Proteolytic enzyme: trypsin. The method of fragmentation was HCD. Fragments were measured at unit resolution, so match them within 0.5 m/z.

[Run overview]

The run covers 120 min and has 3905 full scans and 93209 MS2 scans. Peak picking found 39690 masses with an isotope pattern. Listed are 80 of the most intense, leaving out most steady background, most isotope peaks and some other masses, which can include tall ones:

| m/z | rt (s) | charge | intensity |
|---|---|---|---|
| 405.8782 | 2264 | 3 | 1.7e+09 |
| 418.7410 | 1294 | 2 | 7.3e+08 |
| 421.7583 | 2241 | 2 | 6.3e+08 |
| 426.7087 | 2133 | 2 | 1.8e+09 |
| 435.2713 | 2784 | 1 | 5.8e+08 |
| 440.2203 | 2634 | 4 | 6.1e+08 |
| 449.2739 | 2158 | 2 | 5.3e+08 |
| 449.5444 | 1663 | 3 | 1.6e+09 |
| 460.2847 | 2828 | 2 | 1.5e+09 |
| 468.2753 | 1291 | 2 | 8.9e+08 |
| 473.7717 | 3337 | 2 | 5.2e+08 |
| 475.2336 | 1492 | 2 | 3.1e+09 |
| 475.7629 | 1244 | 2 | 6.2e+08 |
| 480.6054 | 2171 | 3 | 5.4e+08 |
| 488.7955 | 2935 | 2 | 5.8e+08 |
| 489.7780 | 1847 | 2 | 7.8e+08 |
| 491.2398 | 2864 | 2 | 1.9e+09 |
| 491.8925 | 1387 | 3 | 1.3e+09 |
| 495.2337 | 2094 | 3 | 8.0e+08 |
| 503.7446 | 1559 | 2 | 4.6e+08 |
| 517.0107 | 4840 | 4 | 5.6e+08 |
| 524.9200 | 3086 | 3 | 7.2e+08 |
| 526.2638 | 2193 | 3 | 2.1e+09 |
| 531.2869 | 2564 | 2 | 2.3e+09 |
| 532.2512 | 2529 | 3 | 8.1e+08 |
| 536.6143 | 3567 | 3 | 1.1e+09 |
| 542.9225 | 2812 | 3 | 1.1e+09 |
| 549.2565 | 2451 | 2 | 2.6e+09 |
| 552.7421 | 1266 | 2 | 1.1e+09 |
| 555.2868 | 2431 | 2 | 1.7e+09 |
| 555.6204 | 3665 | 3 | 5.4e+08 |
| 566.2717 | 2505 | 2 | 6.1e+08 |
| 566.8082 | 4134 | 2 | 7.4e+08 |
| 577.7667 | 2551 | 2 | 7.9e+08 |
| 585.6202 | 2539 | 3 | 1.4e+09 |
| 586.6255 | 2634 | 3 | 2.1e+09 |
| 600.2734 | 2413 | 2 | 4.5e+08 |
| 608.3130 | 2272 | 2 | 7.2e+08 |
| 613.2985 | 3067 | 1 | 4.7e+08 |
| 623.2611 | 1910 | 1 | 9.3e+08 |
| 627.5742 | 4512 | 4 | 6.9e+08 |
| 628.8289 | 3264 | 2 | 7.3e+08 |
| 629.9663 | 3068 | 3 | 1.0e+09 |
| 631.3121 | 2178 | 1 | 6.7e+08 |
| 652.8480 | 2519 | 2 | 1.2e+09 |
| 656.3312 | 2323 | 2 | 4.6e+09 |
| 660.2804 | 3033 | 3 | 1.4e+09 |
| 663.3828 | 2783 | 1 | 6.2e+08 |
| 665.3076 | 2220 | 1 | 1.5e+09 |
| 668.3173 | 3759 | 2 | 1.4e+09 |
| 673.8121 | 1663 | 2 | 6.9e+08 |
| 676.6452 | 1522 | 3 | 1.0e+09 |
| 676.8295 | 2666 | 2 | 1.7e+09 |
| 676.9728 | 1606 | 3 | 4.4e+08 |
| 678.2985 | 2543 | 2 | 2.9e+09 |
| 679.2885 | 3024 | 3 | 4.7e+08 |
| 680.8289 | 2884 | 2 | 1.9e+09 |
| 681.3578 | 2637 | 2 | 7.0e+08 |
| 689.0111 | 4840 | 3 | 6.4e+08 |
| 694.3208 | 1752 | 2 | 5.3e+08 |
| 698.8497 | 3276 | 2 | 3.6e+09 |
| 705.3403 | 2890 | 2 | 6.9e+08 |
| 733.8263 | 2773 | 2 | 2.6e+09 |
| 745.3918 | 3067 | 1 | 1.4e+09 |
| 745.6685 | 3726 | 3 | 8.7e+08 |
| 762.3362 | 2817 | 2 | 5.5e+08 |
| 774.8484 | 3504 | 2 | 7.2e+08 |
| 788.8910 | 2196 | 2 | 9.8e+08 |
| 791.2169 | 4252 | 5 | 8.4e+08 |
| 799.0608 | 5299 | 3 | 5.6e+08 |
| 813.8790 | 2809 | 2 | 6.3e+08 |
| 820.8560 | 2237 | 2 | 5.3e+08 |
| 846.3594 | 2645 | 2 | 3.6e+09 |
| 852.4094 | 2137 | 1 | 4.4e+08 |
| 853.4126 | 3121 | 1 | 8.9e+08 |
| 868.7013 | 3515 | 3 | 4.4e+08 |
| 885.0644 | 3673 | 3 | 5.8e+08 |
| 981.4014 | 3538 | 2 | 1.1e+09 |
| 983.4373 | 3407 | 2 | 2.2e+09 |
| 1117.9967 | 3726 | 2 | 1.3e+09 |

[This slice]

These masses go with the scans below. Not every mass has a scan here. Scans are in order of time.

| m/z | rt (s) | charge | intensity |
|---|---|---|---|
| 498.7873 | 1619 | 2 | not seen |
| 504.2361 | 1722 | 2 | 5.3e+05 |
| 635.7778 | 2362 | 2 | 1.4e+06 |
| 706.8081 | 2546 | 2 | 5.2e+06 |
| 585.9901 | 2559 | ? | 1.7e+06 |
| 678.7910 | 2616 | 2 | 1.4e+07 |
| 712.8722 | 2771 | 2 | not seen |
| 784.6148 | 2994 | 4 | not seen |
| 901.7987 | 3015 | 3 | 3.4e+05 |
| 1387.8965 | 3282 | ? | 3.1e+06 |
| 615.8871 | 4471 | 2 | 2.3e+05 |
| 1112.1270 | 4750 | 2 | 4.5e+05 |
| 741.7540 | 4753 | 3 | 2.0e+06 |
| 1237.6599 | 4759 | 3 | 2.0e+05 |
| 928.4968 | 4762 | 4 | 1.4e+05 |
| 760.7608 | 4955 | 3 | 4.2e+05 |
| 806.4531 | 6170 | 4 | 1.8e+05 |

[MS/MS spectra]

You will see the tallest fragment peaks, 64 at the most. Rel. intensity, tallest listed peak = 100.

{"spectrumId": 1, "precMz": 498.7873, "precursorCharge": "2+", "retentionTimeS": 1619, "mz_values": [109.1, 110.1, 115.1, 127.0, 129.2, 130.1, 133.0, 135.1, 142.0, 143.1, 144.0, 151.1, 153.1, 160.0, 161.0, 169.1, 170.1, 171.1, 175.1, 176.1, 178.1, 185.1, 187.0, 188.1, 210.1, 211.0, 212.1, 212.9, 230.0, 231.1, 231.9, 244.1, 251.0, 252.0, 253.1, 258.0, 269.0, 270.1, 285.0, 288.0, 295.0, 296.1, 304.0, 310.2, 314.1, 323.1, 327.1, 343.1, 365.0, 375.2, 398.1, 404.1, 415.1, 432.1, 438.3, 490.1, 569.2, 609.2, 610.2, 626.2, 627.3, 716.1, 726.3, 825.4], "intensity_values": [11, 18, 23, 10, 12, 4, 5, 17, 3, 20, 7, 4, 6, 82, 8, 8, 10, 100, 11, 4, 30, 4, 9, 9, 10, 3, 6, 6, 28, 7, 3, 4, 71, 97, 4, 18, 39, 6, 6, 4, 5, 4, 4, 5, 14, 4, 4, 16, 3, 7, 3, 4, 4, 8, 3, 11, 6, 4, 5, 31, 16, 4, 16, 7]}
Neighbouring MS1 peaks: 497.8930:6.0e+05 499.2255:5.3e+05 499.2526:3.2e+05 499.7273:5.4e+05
Possible peptides:
#1 GIVVHDTVR with an M+1 precursor	near certain
Assigned peaks:
| m/z | ion |
|---|---|
| 110.1 | immonium H |
| 143.1 | a2 |
| 153.1 | b2-H2O |
| 171.1 | b2 |
| 175.1 | y1 |
| 252.0 | b3-H2O |
| 314.1 | y5 2+ |
| 375.2 | y3 |
| 610.2 | y5-NH3 |
| 627.3 | y5 |
| 726.3 | y6 |
| 825.4 | y7 |

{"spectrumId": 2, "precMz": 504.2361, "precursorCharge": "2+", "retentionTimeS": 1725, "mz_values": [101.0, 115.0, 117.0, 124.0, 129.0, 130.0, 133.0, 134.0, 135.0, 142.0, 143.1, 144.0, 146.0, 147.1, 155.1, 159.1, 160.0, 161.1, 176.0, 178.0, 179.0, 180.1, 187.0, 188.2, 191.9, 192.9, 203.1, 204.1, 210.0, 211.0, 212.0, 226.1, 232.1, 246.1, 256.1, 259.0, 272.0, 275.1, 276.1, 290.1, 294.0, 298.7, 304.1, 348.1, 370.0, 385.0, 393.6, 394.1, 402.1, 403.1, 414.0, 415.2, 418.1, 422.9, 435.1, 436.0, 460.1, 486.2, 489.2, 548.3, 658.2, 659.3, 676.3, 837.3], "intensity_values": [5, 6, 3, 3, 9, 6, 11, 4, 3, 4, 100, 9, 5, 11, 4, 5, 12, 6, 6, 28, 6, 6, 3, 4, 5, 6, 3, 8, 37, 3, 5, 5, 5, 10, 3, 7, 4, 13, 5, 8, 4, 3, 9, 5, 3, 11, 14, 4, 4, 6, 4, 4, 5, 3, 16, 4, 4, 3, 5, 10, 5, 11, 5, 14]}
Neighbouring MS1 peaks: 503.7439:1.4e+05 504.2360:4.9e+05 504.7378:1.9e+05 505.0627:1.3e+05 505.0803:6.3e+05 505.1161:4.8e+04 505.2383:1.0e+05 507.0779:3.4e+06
Possible peptides:
#1 QMASSGPSGGK with an M+1 precursor	long shot
#2 NMEMVQQK	long shot
More than one peptide fits the precursor and some of the fragments.
Assigned peaks under the best match:
| m/z | ion |
|---|---|
| 101.0 | a1 |
| 129.0 | y1-H2O |
| 147.1 | y1 |
| 204.1 | y2 |
| 232.1 | a2 |
| 348.1 | y4 |
| 418.1 | b4 |
| 659.3 | b7 |
| 676.3 | y8 |

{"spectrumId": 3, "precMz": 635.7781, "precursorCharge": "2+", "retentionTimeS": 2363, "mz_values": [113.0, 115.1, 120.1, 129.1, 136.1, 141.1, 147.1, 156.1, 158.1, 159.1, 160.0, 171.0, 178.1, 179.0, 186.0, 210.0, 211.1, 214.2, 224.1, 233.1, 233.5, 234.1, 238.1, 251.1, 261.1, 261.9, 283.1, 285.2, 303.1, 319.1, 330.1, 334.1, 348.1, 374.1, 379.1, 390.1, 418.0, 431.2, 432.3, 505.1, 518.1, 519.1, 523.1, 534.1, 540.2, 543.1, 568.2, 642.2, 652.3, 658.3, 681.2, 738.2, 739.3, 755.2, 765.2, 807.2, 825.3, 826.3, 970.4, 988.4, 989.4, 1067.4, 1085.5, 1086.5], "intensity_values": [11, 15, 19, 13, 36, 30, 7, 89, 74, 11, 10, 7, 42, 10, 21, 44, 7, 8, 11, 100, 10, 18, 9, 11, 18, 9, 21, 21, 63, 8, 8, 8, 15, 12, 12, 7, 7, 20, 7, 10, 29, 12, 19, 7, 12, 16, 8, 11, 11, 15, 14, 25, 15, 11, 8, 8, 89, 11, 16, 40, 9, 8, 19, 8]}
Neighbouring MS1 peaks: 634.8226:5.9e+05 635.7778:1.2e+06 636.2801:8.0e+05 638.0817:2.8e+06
Possible peptides:
#1 NAPYSGYSGAFH	near certain
Assigned peaks:
| m/z | ion |
|---|---|
| 120.1 | immonium F |
| 136.1 | immonium Y |
| 156.1 | y1 |
| 158.1 | a2 |
| 186.0 | b2 |
| 283.1 | b3 |
| 285.2 | y2-H2O |
| 303.1 | y2 |
| 374.1 | y3 |
| 431.2 | y4 |
| 432.3 | y4 isotope |
| 518.1 | y5 |
| 519.1 | y5 isotope |
| 534.1 | y10-H2O 2+ |
| 543.1 | y10 2+ |
| 681.2 | y6 |
| 738.2 | y7 |
| 739.3 | y7 isotope |
| 807.2 | y8-H2O |
| 825.3 | y8 |
| 826.3 | y8 isotope |
| 970.4 | y9-H2O |
| 988.4 | y9 |
| 989.4 | y9 isotope |
| 1067.4 | y10-H2O |
| 1085.5 | y10 |
| 1086.5 | y10 isotope |

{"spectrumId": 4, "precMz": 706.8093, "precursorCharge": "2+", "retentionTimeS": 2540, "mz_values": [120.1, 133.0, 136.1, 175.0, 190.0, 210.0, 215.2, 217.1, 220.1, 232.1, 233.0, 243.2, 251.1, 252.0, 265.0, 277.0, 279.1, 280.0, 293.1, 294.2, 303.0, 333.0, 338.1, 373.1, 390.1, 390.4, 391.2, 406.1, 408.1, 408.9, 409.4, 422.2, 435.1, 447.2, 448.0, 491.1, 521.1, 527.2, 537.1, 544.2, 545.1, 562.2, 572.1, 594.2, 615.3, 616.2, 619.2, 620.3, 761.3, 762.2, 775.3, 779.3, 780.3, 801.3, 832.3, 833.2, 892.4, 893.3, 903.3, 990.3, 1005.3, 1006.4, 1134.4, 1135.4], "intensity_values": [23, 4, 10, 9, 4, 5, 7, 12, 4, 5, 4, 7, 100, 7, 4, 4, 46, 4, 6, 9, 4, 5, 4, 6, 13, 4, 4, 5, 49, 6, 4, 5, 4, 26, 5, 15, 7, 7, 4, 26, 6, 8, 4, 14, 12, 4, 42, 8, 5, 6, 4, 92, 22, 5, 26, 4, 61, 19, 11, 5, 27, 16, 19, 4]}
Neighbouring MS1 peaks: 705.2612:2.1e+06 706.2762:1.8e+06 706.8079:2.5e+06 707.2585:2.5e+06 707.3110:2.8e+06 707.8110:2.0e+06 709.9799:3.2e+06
Possible peptides:
#1 DYELLC[Carbamidomethyl]GD[Carbamidomethyl]NTR	toss-up
Assigned peaks:
| m/z | ion |
|---|---|
| 136.1 | immonium Y |
| 175.0 | y1 |
| 251.1 | a2 |
| 279.1 | b2 |
| 373.1 | y3-NH3 |
| 390.1 | b3-H2O or y3 |
| 408.1 | b3 |
| 408.9 | b3 isotope |
| 447.2 | y7 2+ |
| 521.1 | b4 |
| 544.2 | y4-H2O |
| 562.2 | y4 |
| 619.2 | y5 |
| 620.3 | y5 isotope |
| 762.2 | y6-NH3 |
| 779.3 | y6 |
| 780.3 | y6 isotope |
| 892.4 | y7 |
| 893.3 | y7 isotope |
| 1005.3 | y8 |
| 1006.4 | y8 isotope |
| 1134.4 | y9 |
| 1135.4 | y9 isotope |

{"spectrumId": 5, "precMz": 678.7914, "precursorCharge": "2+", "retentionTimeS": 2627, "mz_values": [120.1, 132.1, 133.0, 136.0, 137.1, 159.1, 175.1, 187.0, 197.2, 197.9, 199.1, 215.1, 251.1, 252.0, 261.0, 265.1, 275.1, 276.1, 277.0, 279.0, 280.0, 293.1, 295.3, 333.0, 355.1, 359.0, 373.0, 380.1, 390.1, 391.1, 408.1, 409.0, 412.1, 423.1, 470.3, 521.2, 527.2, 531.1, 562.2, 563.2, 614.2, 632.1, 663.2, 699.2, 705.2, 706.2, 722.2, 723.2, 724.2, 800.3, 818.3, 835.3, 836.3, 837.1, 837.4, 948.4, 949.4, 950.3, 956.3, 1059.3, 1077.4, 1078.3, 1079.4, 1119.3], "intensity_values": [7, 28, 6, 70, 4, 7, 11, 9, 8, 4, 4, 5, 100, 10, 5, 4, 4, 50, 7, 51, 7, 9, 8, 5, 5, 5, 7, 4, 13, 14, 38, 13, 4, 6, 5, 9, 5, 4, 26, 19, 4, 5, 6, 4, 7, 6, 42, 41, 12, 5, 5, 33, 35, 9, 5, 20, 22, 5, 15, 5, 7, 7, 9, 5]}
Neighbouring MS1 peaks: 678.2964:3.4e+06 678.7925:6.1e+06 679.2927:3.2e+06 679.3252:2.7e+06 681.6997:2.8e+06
Possible peptides:
#1 DYELLC[Carbamidomethyl]GDN[Deamidated]TR	near certain
Assigned peaks:
| m/z | ion |
|---|---|
| 136.0 | immonium Y |
| 175.1 | y1 |
| 251.1 | a2 |
| 261.0 | b2-H2O |
| 276.1 | y2 |
| 279.0 | b2 |
| 380.1 | a3 |
| 390.1 | b3-H2O |
| 391.1 | y3 |
| 408.1 | b3 |
| 409.0 | b3 isotope |
| 521.2 | b4 |
| 563.2 | y5 |
| 705.2 | y6-H2O |
| 723.2 | y6 |
| 724.2 | y6 isotope |
| 818.3 | y7-H2O |
| 836.3 | y7 |
| 837.1 | y7 isotope |
| 948.4 | b8-H2O |
| 949.4 | y8 |
| 950.3 | y8 isotope |
| 1078.3 | y9 |

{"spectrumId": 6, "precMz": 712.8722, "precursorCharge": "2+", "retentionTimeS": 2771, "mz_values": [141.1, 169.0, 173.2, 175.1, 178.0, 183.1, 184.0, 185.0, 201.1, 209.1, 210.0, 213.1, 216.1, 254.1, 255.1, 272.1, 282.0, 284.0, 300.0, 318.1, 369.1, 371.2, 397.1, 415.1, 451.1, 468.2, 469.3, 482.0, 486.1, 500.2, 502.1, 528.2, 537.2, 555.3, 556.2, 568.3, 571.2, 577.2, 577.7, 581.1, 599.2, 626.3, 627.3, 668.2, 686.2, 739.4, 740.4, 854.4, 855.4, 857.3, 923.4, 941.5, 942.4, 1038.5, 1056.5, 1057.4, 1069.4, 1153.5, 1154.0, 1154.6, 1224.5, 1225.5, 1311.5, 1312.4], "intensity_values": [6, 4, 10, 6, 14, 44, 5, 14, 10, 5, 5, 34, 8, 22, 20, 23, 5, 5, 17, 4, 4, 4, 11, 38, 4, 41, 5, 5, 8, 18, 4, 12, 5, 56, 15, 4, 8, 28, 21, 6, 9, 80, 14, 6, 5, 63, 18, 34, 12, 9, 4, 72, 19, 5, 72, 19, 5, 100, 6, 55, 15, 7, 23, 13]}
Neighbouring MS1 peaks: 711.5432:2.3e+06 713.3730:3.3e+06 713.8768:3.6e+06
Possible peptides:
#1 ISAPDSDLASPVPR	near certain
Assigned peaks:
| m/z | ion |
|---|---|
| 173.2 | a2 |
| 175.1 | y1 |
| 183.1 | b2-H2O |
| 201.1 | b2 |
| 254.1 | b3-H2O or y2-H2O |
| 272.1 | b3 or y2 |
| 369.1 | b4 |
| 371.2 | y3 |
| 468.2 | y4 |
| 469.3 | y4 isotope |
| 537.2 | y5-H2O |
| 555.3 | y5 |
| 556.2 | y5 isotope |
| 568.3 | y11-H2O 2+ |
| 571.2 | b6 |
| 577.2 | y11 2+ |
| 626.3 | y6 |
| 627.3 | y6 isotope |
| 668.2 | b7-H2O |
| 686.2 | b7 |
| 739.4 | y7 |
| 740.4 | y7 isotope |
| 854.4 | y8 |
| 855.4 | y8 isotope |
| 923.4 | y9-H2O |
| 941.5 | y9 |
| 942.4 | y9 isotope |
| 1038.5 | y10-H2O |
| 1056.5 | y10 |
| 1057.4 | y10 isotope |
| 1153.5 | y11 |
| 1224.5 | y12 |
| 1225.5 | y12 isotope |
| 1311.5 | y13 |
| 1312.4 | y13 isotope |

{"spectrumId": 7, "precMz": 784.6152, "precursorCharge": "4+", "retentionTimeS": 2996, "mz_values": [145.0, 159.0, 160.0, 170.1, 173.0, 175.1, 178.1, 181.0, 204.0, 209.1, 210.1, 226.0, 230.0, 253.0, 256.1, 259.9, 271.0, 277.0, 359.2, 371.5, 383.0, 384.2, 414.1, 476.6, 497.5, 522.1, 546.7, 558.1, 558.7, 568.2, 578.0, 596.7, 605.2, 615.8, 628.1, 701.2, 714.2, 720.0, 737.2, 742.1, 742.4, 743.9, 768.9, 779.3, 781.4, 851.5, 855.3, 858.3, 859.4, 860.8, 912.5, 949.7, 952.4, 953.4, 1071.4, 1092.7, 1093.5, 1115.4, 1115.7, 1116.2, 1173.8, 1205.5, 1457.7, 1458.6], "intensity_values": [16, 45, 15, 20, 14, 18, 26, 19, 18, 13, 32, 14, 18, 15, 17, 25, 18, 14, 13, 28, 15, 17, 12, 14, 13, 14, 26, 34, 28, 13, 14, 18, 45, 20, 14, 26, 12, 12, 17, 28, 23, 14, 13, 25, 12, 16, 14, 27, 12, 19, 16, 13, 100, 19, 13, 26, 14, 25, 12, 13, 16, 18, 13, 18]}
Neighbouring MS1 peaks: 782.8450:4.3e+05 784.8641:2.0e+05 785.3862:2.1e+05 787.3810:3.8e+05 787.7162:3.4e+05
Possible peptides:
#1 WTTAPKPTM[Carbamidomethyl]ADELYDQDYPIHSVEDR	toss-up
#2 [Carbamidomethyl]-WTTAPKPTMADELYDQDYPIHSVEDR	long shot
#3 WTTAPKPTMAD[Carbamidomethyl]ELYDQDYPIHSVEDR	long shot
#4 WTTAPK[Carbamidomethyl]PTMADELYDQDYPIHSVEDR	long shot
The site of the modification is ambiguous.
Assigned peaks under the best match:
| m/z | ion |
|---|---|
| 159.0 | immonium W |
| 175.1 | y1 |
| 210.1 | y3 2+ |
| 558.1 | y9 2+ |
| 605.2 | y5 |
| 615.8 | y10 2+ |
| 742.4 | y6 |
| 855.3 | y7 |
| 952.4 | y8 |
| 1071.4 | b9 |
| 1092.7 | b18 2+ |
| 1115.4 | y9 |

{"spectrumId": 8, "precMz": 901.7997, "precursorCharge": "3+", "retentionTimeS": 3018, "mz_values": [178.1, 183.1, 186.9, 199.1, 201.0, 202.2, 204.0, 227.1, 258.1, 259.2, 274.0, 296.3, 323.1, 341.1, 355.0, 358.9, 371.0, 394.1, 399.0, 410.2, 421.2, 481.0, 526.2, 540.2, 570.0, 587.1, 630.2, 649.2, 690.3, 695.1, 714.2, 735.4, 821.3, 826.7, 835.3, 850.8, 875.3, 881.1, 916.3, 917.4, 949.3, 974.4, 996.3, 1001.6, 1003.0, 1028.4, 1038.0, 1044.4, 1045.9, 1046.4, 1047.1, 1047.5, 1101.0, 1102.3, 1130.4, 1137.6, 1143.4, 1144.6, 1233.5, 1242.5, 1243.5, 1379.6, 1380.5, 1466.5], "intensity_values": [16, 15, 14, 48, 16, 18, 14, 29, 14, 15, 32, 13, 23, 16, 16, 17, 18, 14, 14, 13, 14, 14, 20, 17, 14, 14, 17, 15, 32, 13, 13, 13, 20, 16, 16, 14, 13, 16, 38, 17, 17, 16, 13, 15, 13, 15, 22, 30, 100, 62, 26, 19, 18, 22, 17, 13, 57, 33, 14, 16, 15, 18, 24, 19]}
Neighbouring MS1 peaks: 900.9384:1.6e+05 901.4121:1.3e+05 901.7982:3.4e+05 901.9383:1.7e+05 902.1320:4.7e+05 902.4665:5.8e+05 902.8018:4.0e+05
Possible peptides:
#1 LLSNGQPLTQGAGSHVVQNGDNLEVR	very likely
Assigned peaks:
| m/z | ion |
|---|---|
| 199.1 | a2 |
| 202.2 | y3 2+ |
| 227.1 | b2 |
| 274.0 | y2 |
| 630.2 | y5 |
| 690.3 | y12 2+ |
| 821.3 | b17-H2O 2+ |
| 826.7 | y16 2+ or y24 3+ |
| 916.3 | y8 |
| 917.4 | y8 isotope |
| 1028.4 | b21-H2O 2+ |
| 1044.4 | y9 |
| 1045.9 | y20 2+ |
| 1101.0 | y21-H2O 2+ |
| 1143.4 | y10 |
| 1144.6 | y10 isotope |
| 1242.5 | y11 |
| 1243.5 | y11 isotope |
| 1379.6 | y12 |
| 1466.5 | y13 |

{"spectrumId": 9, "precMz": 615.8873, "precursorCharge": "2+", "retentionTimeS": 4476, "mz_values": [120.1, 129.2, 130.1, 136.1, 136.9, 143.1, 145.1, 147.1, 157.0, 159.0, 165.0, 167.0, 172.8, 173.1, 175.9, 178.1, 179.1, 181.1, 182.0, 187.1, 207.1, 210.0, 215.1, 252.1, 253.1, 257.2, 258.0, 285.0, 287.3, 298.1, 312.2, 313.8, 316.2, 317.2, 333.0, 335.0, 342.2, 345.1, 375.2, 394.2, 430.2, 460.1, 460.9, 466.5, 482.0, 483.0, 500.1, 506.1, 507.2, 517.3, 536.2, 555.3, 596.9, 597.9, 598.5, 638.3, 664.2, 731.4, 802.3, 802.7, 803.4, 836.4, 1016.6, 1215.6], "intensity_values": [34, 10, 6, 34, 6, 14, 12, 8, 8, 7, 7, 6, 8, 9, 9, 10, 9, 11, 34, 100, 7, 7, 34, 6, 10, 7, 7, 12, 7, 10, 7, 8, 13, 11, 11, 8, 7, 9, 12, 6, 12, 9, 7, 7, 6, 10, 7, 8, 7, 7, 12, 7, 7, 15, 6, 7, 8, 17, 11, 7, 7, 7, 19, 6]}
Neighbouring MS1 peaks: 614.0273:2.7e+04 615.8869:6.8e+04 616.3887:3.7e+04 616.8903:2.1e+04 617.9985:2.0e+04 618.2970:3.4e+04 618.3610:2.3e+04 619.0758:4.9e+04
Possible peptides:
#1 TITLATLSLGIK	near certain
Assigned peaks:
| m/z | ion |
|---|---|
| 147.1 | y1 |
| 187.1 | a2 |
| 215.1 | b2 |
| 298.1 | b3-H2O |
| 316.2 | b3 |
| 317.2 | y3 |
| 430.2 | y4 |
| 517.3 | y5 |
| 731.4 | y7 |
| 802.3 | y8 |
| 1016.6 | y10 |

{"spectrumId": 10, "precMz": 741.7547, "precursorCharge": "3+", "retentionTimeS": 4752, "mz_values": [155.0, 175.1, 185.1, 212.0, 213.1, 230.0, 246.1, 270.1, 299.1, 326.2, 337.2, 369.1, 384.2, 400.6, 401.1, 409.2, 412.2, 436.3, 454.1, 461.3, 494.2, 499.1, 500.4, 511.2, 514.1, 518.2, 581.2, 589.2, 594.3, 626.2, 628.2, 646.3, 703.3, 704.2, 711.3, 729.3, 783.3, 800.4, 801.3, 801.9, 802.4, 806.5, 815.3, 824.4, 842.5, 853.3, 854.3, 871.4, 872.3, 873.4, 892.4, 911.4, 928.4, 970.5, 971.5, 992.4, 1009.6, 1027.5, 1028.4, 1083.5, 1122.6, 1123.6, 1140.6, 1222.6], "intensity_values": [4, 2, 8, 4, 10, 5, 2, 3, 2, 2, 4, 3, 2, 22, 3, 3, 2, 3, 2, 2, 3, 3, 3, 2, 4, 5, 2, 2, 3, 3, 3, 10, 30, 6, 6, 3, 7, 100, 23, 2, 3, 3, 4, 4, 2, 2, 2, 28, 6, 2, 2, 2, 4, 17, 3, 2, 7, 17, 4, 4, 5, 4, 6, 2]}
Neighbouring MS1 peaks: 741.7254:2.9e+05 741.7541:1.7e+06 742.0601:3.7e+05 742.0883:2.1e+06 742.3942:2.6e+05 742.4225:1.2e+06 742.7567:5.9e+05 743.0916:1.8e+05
Possible peptides:
#1 VLSSLQTIQGLLVAPGGAGSQAR	near certain
Assigned peaks:
| m/z | ion |
|---|---|
| 175.1 | y1 |
| 185.1 | a2 |
| 213.1 | b2 |
| 246.1 | y2 |
| 369.1 | b4-H2O |
| 400.6 | y9 2+ |
| 461.3 | y4 |
| 518.2 | y5 |
| 589.2 | y6 |
| 646.3 | y7 |
| 703.3 | y8 |
| 704.2 | y8 isotope |
| 783.3 | y9-NH3 |
| 800.4 | y9 |
| 801.3 | y9 isotope |
| 842.5 | b8 |
| 871.4 | y10 |
| 872.3 | y10 isotope |
| 970.5 | y11 or b9 |
| 1009.6 | b10-H2O |
| 1027.5 | b10 |
| 1028.4 | b10 isotope |
| 1083.5 | y12 |
| 1122.6 | b11-H2O |
| 1140.6 | b11 |

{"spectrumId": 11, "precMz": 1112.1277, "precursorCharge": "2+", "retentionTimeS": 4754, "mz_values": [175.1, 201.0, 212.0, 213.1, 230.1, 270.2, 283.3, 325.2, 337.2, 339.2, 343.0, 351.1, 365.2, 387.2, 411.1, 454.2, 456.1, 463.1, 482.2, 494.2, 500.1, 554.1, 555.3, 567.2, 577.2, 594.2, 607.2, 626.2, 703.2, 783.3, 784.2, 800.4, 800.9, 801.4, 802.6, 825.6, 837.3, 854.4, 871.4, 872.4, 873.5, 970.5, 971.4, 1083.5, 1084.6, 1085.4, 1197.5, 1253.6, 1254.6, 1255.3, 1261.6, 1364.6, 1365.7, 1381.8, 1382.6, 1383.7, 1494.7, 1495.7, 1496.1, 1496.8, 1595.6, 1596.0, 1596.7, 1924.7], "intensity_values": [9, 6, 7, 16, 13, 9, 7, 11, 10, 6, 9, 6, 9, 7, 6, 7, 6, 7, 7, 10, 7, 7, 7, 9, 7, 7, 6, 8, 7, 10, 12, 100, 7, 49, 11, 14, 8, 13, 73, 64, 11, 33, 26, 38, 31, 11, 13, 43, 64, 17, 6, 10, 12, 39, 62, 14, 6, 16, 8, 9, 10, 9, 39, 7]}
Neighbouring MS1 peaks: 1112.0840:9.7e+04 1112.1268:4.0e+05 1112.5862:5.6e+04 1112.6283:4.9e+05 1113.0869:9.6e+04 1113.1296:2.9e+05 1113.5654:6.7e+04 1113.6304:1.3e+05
Same neutral mass as scan 10, in a different charge state and at about the same time. Recurring here: that scan's b2, y1, y8, y9, y10 and y12.
Possible peptides:
#1 VLSSLQTIQGLLVAPGGAGSQAR	near certain
Assigned peaks:
| m/z | ion |
|---|---|
| 175.1 | y1 |
| 213.1 | b2 |
| 387.2 | b4 |
| 482.2 | b5-H2O |
| 703.2 | y8 |
| 783.3 | y9-NH3 |
| 800.4 | y9 |
| 825.6 | b8-NH3 |
| 854.4 | y10-NH3 |
| 871.4 | y10 |
| 970.5 | y11 |
| 1083.5 | y12 |
| 1084.6 | y12 isotope |
| 1253.6 | y14 |
| 1364.6 | y15-NH3 |
| 1381.8 | y15 |
| 1494.7 | y16 |
| 1595.6 | y17 |

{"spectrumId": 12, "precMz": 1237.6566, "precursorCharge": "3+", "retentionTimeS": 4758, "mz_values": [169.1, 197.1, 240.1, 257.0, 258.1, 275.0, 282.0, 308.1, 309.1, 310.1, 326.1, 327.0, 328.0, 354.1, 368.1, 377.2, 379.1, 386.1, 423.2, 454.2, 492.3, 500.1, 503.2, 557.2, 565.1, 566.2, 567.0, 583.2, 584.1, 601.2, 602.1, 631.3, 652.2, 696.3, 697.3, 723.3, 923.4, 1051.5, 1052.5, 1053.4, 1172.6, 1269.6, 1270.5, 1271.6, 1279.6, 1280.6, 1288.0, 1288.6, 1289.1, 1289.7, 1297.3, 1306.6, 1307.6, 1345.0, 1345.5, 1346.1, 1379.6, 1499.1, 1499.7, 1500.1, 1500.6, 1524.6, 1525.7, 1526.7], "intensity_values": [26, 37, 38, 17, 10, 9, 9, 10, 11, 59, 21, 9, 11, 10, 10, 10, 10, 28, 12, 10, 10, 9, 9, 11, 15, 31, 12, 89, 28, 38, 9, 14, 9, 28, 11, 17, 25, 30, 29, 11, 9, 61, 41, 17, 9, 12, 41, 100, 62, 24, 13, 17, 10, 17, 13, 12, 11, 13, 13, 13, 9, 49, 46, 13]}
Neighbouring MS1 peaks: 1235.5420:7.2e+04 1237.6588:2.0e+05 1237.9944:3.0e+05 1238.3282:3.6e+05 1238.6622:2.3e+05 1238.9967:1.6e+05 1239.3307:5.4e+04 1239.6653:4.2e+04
Possible peptides:
#1 [Acetyl]-SQQNTLPVILPPALSQESLKPASPPTNTQQEQVK	very likely
Assigned peaks:
| m/z | ion |
|---|---|
| 240.1 | b2-H2O |
| 368.1 | b3-H2O |
| 386.1 | b3 |
| 500.1 | b4 |
| 503.2 | y4 |
| 583.2 | b5-H2O |
| 584.1 | b5-H2O isotope |
| 601.2 | b5 |
| 602.1 | b5 isotope |
| 631.3 | y5 |
| 696.3 | b6-H2O |
| 1172.6 | y10 |
| 1269.6 | y11 |
| 1270.5 | y11 isotope |
| 1288.6 | y24 2+ |
| 1345.0 | y25 2+ |
| 1499.7 | y28 2+ |
| 1524.6 | y14 |
| 1525.7 | y14 isotope |

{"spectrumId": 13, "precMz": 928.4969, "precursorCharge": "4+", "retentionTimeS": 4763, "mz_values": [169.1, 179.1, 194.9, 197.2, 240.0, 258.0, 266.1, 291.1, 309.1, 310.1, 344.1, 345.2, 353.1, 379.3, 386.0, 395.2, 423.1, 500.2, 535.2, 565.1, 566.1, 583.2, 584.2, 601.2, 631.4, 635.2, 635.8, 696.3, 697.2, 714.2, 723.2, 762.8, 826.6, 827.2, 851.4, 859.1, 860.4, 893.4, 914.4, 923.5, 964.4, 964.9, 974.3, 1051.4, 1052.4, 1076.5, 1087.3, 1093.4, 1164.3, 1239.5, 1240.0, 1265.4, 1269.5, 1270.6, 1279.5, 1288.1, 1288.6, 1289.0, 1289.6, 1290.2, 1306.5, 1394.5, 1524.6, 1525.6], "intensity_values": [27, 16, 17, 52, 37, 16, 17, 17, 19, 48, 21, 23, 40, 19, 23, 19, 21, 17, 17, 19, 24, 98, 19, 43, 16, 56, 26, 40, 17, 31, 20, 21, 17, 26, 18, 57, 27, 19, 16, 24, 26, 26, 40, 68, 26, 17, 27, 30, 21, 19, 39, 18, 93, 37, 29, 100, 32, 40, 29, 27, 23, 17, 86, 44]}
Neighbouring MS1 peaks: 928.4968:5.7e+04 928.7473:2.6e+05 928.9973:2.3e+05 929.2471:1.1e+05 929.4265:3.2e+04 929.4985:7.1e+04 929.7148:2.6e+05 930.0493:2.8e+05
The same neutral mass as scan 12, at another charge and at about the same time. Recurring here: scan 12's b3, b4, b5, y5, y11, y14 and y24 2+.
Possible peptides:
#1 [Acetyl]-SQQNTLPVILPPALSQESLKPASPPTNTQQEQVK	very likely
Assigned peaks:
| m/z | ion |
|---|---|
| 240.0 | b2-H2O |
| 258.0 | b2 |
| 386.0 | b3 |
| 500.2 | b4 |
| 583.2 | b5-H2O |
| 601.2 | b5 |
| 631.4 | y5 |
| 635.2 | y11 2+ |
| 696.3 | b6-H2O |
| 714.2 | b6 |
| 762.8 | y14 2+ |
| 859.1 | y24 3+ |
| 860.4 | y7 |
| 893.4 | b8-NH3 |
| 964.4 | b18-H2O 2+ |
| 974.3 | y8 |
| 1240.0 | y23 2+ |
| 1269.5 | y11 |
| 1270.6 | y11 isotope |
| 1288.1 | y24 2+ |
| 1524.6 | y14 |
| 1525.6 | y14 isotope |

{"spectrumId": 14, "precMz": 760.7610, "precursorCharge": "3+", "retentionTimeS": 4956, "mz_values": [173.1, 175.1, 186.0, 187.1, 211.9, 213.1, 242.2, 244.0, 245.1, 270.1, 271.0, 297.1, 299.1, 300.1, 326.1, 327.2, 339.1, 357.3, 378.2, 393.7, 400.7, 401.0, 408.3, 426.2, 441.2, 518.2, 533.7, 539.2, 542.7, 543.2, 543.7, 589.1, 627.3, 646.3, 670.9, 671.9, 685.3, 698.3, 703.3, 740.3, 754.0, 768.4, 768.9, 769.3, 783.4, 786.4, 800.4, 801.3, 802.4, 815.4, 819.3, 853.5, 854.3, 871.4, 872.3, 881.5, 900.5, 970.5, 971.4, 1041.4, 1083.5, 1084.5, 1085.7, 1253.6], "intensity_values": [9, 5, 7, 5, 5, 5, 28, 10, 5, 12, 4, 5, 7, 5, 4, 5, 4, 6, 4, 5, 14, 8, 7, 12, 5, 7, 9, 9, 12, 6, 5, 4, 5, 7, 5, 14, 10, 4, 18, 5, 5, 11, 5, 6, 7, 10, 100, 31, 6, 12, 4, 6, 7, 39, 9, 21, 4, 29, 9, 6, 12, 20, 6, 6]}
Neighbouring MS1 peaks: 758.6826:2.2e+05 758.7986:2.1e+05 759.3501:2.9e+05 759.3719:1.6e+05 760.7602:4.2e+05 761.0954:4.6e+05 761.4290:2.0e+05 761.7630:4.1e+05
Against scan 10, the neutral mass is about 57.02 Da heavier. The peaks in common include that scan's y5, y6, y7, y8, y9, y9 2+, y10 and y12. Shifted by that mass: scan 10's b2 to 270.1, b10 to 1084.5.
Possible peptides:
#1 [Carbamidomethyl]-VLSSLQTIQGLLVAPGGAGSQAR	toss-up
Assigned peaks:
| m/z | ion |
|---|---|
| 175.1 | y1 |
| 242.2 | a2 |
| 270.1 | b2 |
| 339.1 | b3-H2O |
| 400.7 | y9 2+ |
| 426.2 | b4-H2O |
| 518.2 | y5 |
| 539.2 | b5-H2O |
| 542.7 | y12 2+ or b10 2+ |
| 589.1 | y6 |
| 627.3 | y14 2+ |
| 646.3 | y7 |
| 685.3 | b6 |
| 703.3 | y8 |
| 768.4 | b7-H2O |
| 783.4 | y9-NH3 |
| 786.4 | b7 |
| 800.4 | y9 |
| 801.3 | y9 isotope |
| 854.3 | y10-NH3 |
| 871.4 | y10 |
| 872.3 | y10 isotope |
| 881.5 | b8-H2O |
| 970.5 | y11 |
| 971.4 | y11 isotope |
| 1083.5 | y12 |
| 1084.5 | b10 |
| 1085.7 | b10 isotope |
| 1253.6 | y14 |

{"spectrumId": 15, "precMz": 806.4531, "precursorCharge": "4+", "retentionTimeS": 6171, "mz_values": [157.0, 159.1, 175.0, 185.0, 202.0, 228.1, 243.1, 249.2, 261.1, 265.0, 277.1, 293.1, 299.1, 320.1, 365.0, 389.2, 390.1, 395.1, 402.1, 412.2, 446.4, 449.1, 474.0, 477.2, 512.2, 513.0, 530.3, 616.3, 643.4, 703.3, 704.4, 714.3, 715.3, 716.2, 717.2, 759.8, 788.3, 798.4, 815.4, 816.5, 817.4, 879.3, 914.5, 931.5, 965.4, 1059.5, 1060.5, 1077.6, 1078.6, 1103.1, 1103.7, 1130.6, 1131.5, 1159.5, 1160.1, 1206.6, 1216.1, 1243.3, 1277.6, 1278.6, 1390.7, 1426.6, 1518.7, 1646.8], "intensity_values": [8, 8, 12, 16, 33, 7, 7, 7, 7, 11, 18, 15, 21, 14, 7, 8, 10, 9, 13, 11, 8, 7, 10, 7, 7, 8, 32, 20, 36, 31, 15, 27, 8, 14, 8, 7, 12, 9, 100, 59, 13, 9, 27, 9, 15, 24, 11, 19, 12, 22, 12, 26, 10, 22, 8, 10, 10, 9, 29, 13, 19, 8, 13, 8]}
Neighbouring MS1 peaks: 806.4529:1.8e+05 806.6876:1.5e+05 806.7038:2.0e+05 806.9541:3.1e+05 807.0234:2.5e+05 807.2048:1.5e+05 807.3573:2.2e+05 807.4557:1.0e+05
Possible peptides:
#1 SNYELNAILFQLGIKKIFAGADLSGITGIR	near certain
Assigned peaks:
| m/z | ion |
|---|---|
| 157.0 | y1-H2O |
| 175.0 | y1 |
| 185.0 | b2-NH3 |
| 202.0 | b2 |
| 365.0 | b3 |
| 446.4 | y4 |
| 477.2 | b4-NH3 |
| 530.3 | y11 2+ |
| 616.3 | y6 |
| 703.3 | y7 |
| 704.4 | y7 isotope |
| 759.8 | y15 2+ |
| 798.4 | y8-H2O |
| 815.4 | y16-H2O 2+ or y16-NH3 2+ |
| 914.5 | y9-NH3 |
| 931.5 | y9 |
| 965.4 | y19 2+ |
| 1059.5 | y11 |
| 1060.5 | y11 isotope |
| 1103.1 | y21 2+ |
| 1130.6 | y12 |
| 1131.5 | y12 isotope |
| 1159.5 | y22 2+ |
| 1216.1 | y23 2+ |
| 1277.6 | y13 |
| 1278.6 | y13 isotope |
| 1390.7 | y14 |
| 1518.7 | y15 |
| 1646.8 | y16 |

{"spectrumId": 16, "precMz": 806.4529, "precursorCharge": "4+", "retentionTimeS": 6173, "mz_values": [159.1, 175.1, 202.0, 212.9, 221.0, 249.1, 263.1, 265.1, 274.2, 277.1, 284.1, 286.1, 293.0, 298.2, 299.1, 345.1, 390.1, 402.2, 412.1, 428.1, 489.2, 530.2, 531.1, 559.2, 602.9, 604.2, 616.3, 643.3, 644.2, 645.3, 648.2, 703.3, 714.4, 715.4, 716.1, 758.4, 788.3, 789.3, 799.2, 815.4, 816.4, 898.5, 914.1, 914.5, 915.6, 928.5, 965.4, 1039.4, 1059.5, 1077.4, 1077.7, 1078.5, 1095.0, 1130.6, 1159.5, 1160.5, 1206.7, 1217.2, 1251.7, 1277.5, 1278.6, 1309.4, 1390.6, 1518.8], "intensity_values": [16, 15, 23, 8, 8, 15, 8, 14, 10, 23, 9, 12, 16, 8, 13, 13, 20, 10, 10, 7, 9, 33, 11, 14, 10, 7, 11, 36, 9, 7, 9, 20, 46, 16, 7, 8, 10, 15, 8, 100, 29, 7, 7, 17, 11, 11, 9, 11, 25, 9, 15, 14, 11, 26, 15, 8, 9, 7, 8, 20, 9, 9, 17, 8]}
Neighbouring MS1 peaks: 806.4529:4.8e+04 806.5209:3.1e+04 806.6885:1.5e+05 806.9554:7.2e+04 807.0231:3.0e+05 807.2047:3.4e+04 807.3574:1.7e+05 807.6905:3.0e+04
The same precursor as scan 15 and at about the same time. Recurring here: that scan's y11, y11 2+, y12, y13, y14, y15, y19 2+ and y22 2+.
Possible peptides:
#1 SNYELNAILFQLGIKKIFAGADLSGITGIR	near certain
Assigned peaks:
| m/z | ion |
|---|---|
| 175.1 | y1 |
| 202.0 | b2 |
| 345.1 | y3 |
| 428.1 | y4-H2O |
| 530.2 | y11 2+ |
| 559.2 | y5 |
| 616.3 | y6 |
| 703.3 | y7 |
| 799.2 | y8-NH3 |
| 815.4 | y16-NH3 2+ or y16-H2O 2+ |
| 914.5 | y9-NH3 |
| 915.6 | y9-NH3 isotope |
| 965.4 | y19 2+ |
| 1059.5 | y11 |
| 1130.6 | y12 |
| 1159.5 | y22 2+ |
| 1277.5 | y13 |
| 1278.6 | y13 isotope |
| 1390.6 | y14 |
| 1518.8 | y15 |

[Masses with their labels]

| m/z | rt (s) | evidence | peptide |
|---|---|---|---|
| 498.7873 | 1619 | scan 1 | GIVVHDTVR with an M+1 precursor |
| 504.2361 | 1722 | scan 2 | QMASSGPSGGK with an M+1 precursor (only a guess) |
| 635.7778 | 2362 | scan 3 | NAPYSGYSGAFH |
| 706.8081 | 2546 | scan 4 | DYELLC[Carbamidomethyl]GD[Carbamidomethyl]NTR (uncertain) |
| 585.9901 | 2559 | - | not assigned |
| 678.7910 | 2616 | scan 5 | DYELLC[Carbamidomethyl]GDN[Deamidated]TR |
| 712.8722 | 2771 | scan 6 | ISAPDSDLASPVPR |
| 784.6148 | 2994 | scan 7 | WTTAPKPTM[Carbamidomethyl]ADELYDQDYPIHSVEDR (only a guess) |
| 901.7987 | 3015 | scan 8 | LLSNGQPLTQGAGSHVVQNGDNLEVR |
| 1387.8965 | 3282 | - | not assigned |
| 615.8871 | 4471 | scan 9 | TITLATLSLGIK |
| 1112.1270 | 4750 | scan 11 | VLSSLQTIQGLLVAPGGAGSQAR |
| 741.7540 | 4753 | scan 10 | VLSSLQTIQGLLVAPGGAGSQAR |
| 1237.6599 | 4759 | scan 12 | [Acetyl]-SQQNTLPVILPPALSQESLKPASPPTNTQQEQVK |
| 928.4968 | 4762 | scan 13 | [Acetyl]-SQQNTLPVILPPALSQESLKPASPPTNTQQEQVK |
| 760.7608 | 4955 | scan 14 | [Carbamidomethyl]-VLSSLQTIQGLLVAPGGAGSQAR (uncertain) |
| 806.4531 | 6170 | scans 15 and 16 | SNYELNAILFQLGIKKIFAGADLSGITGIR |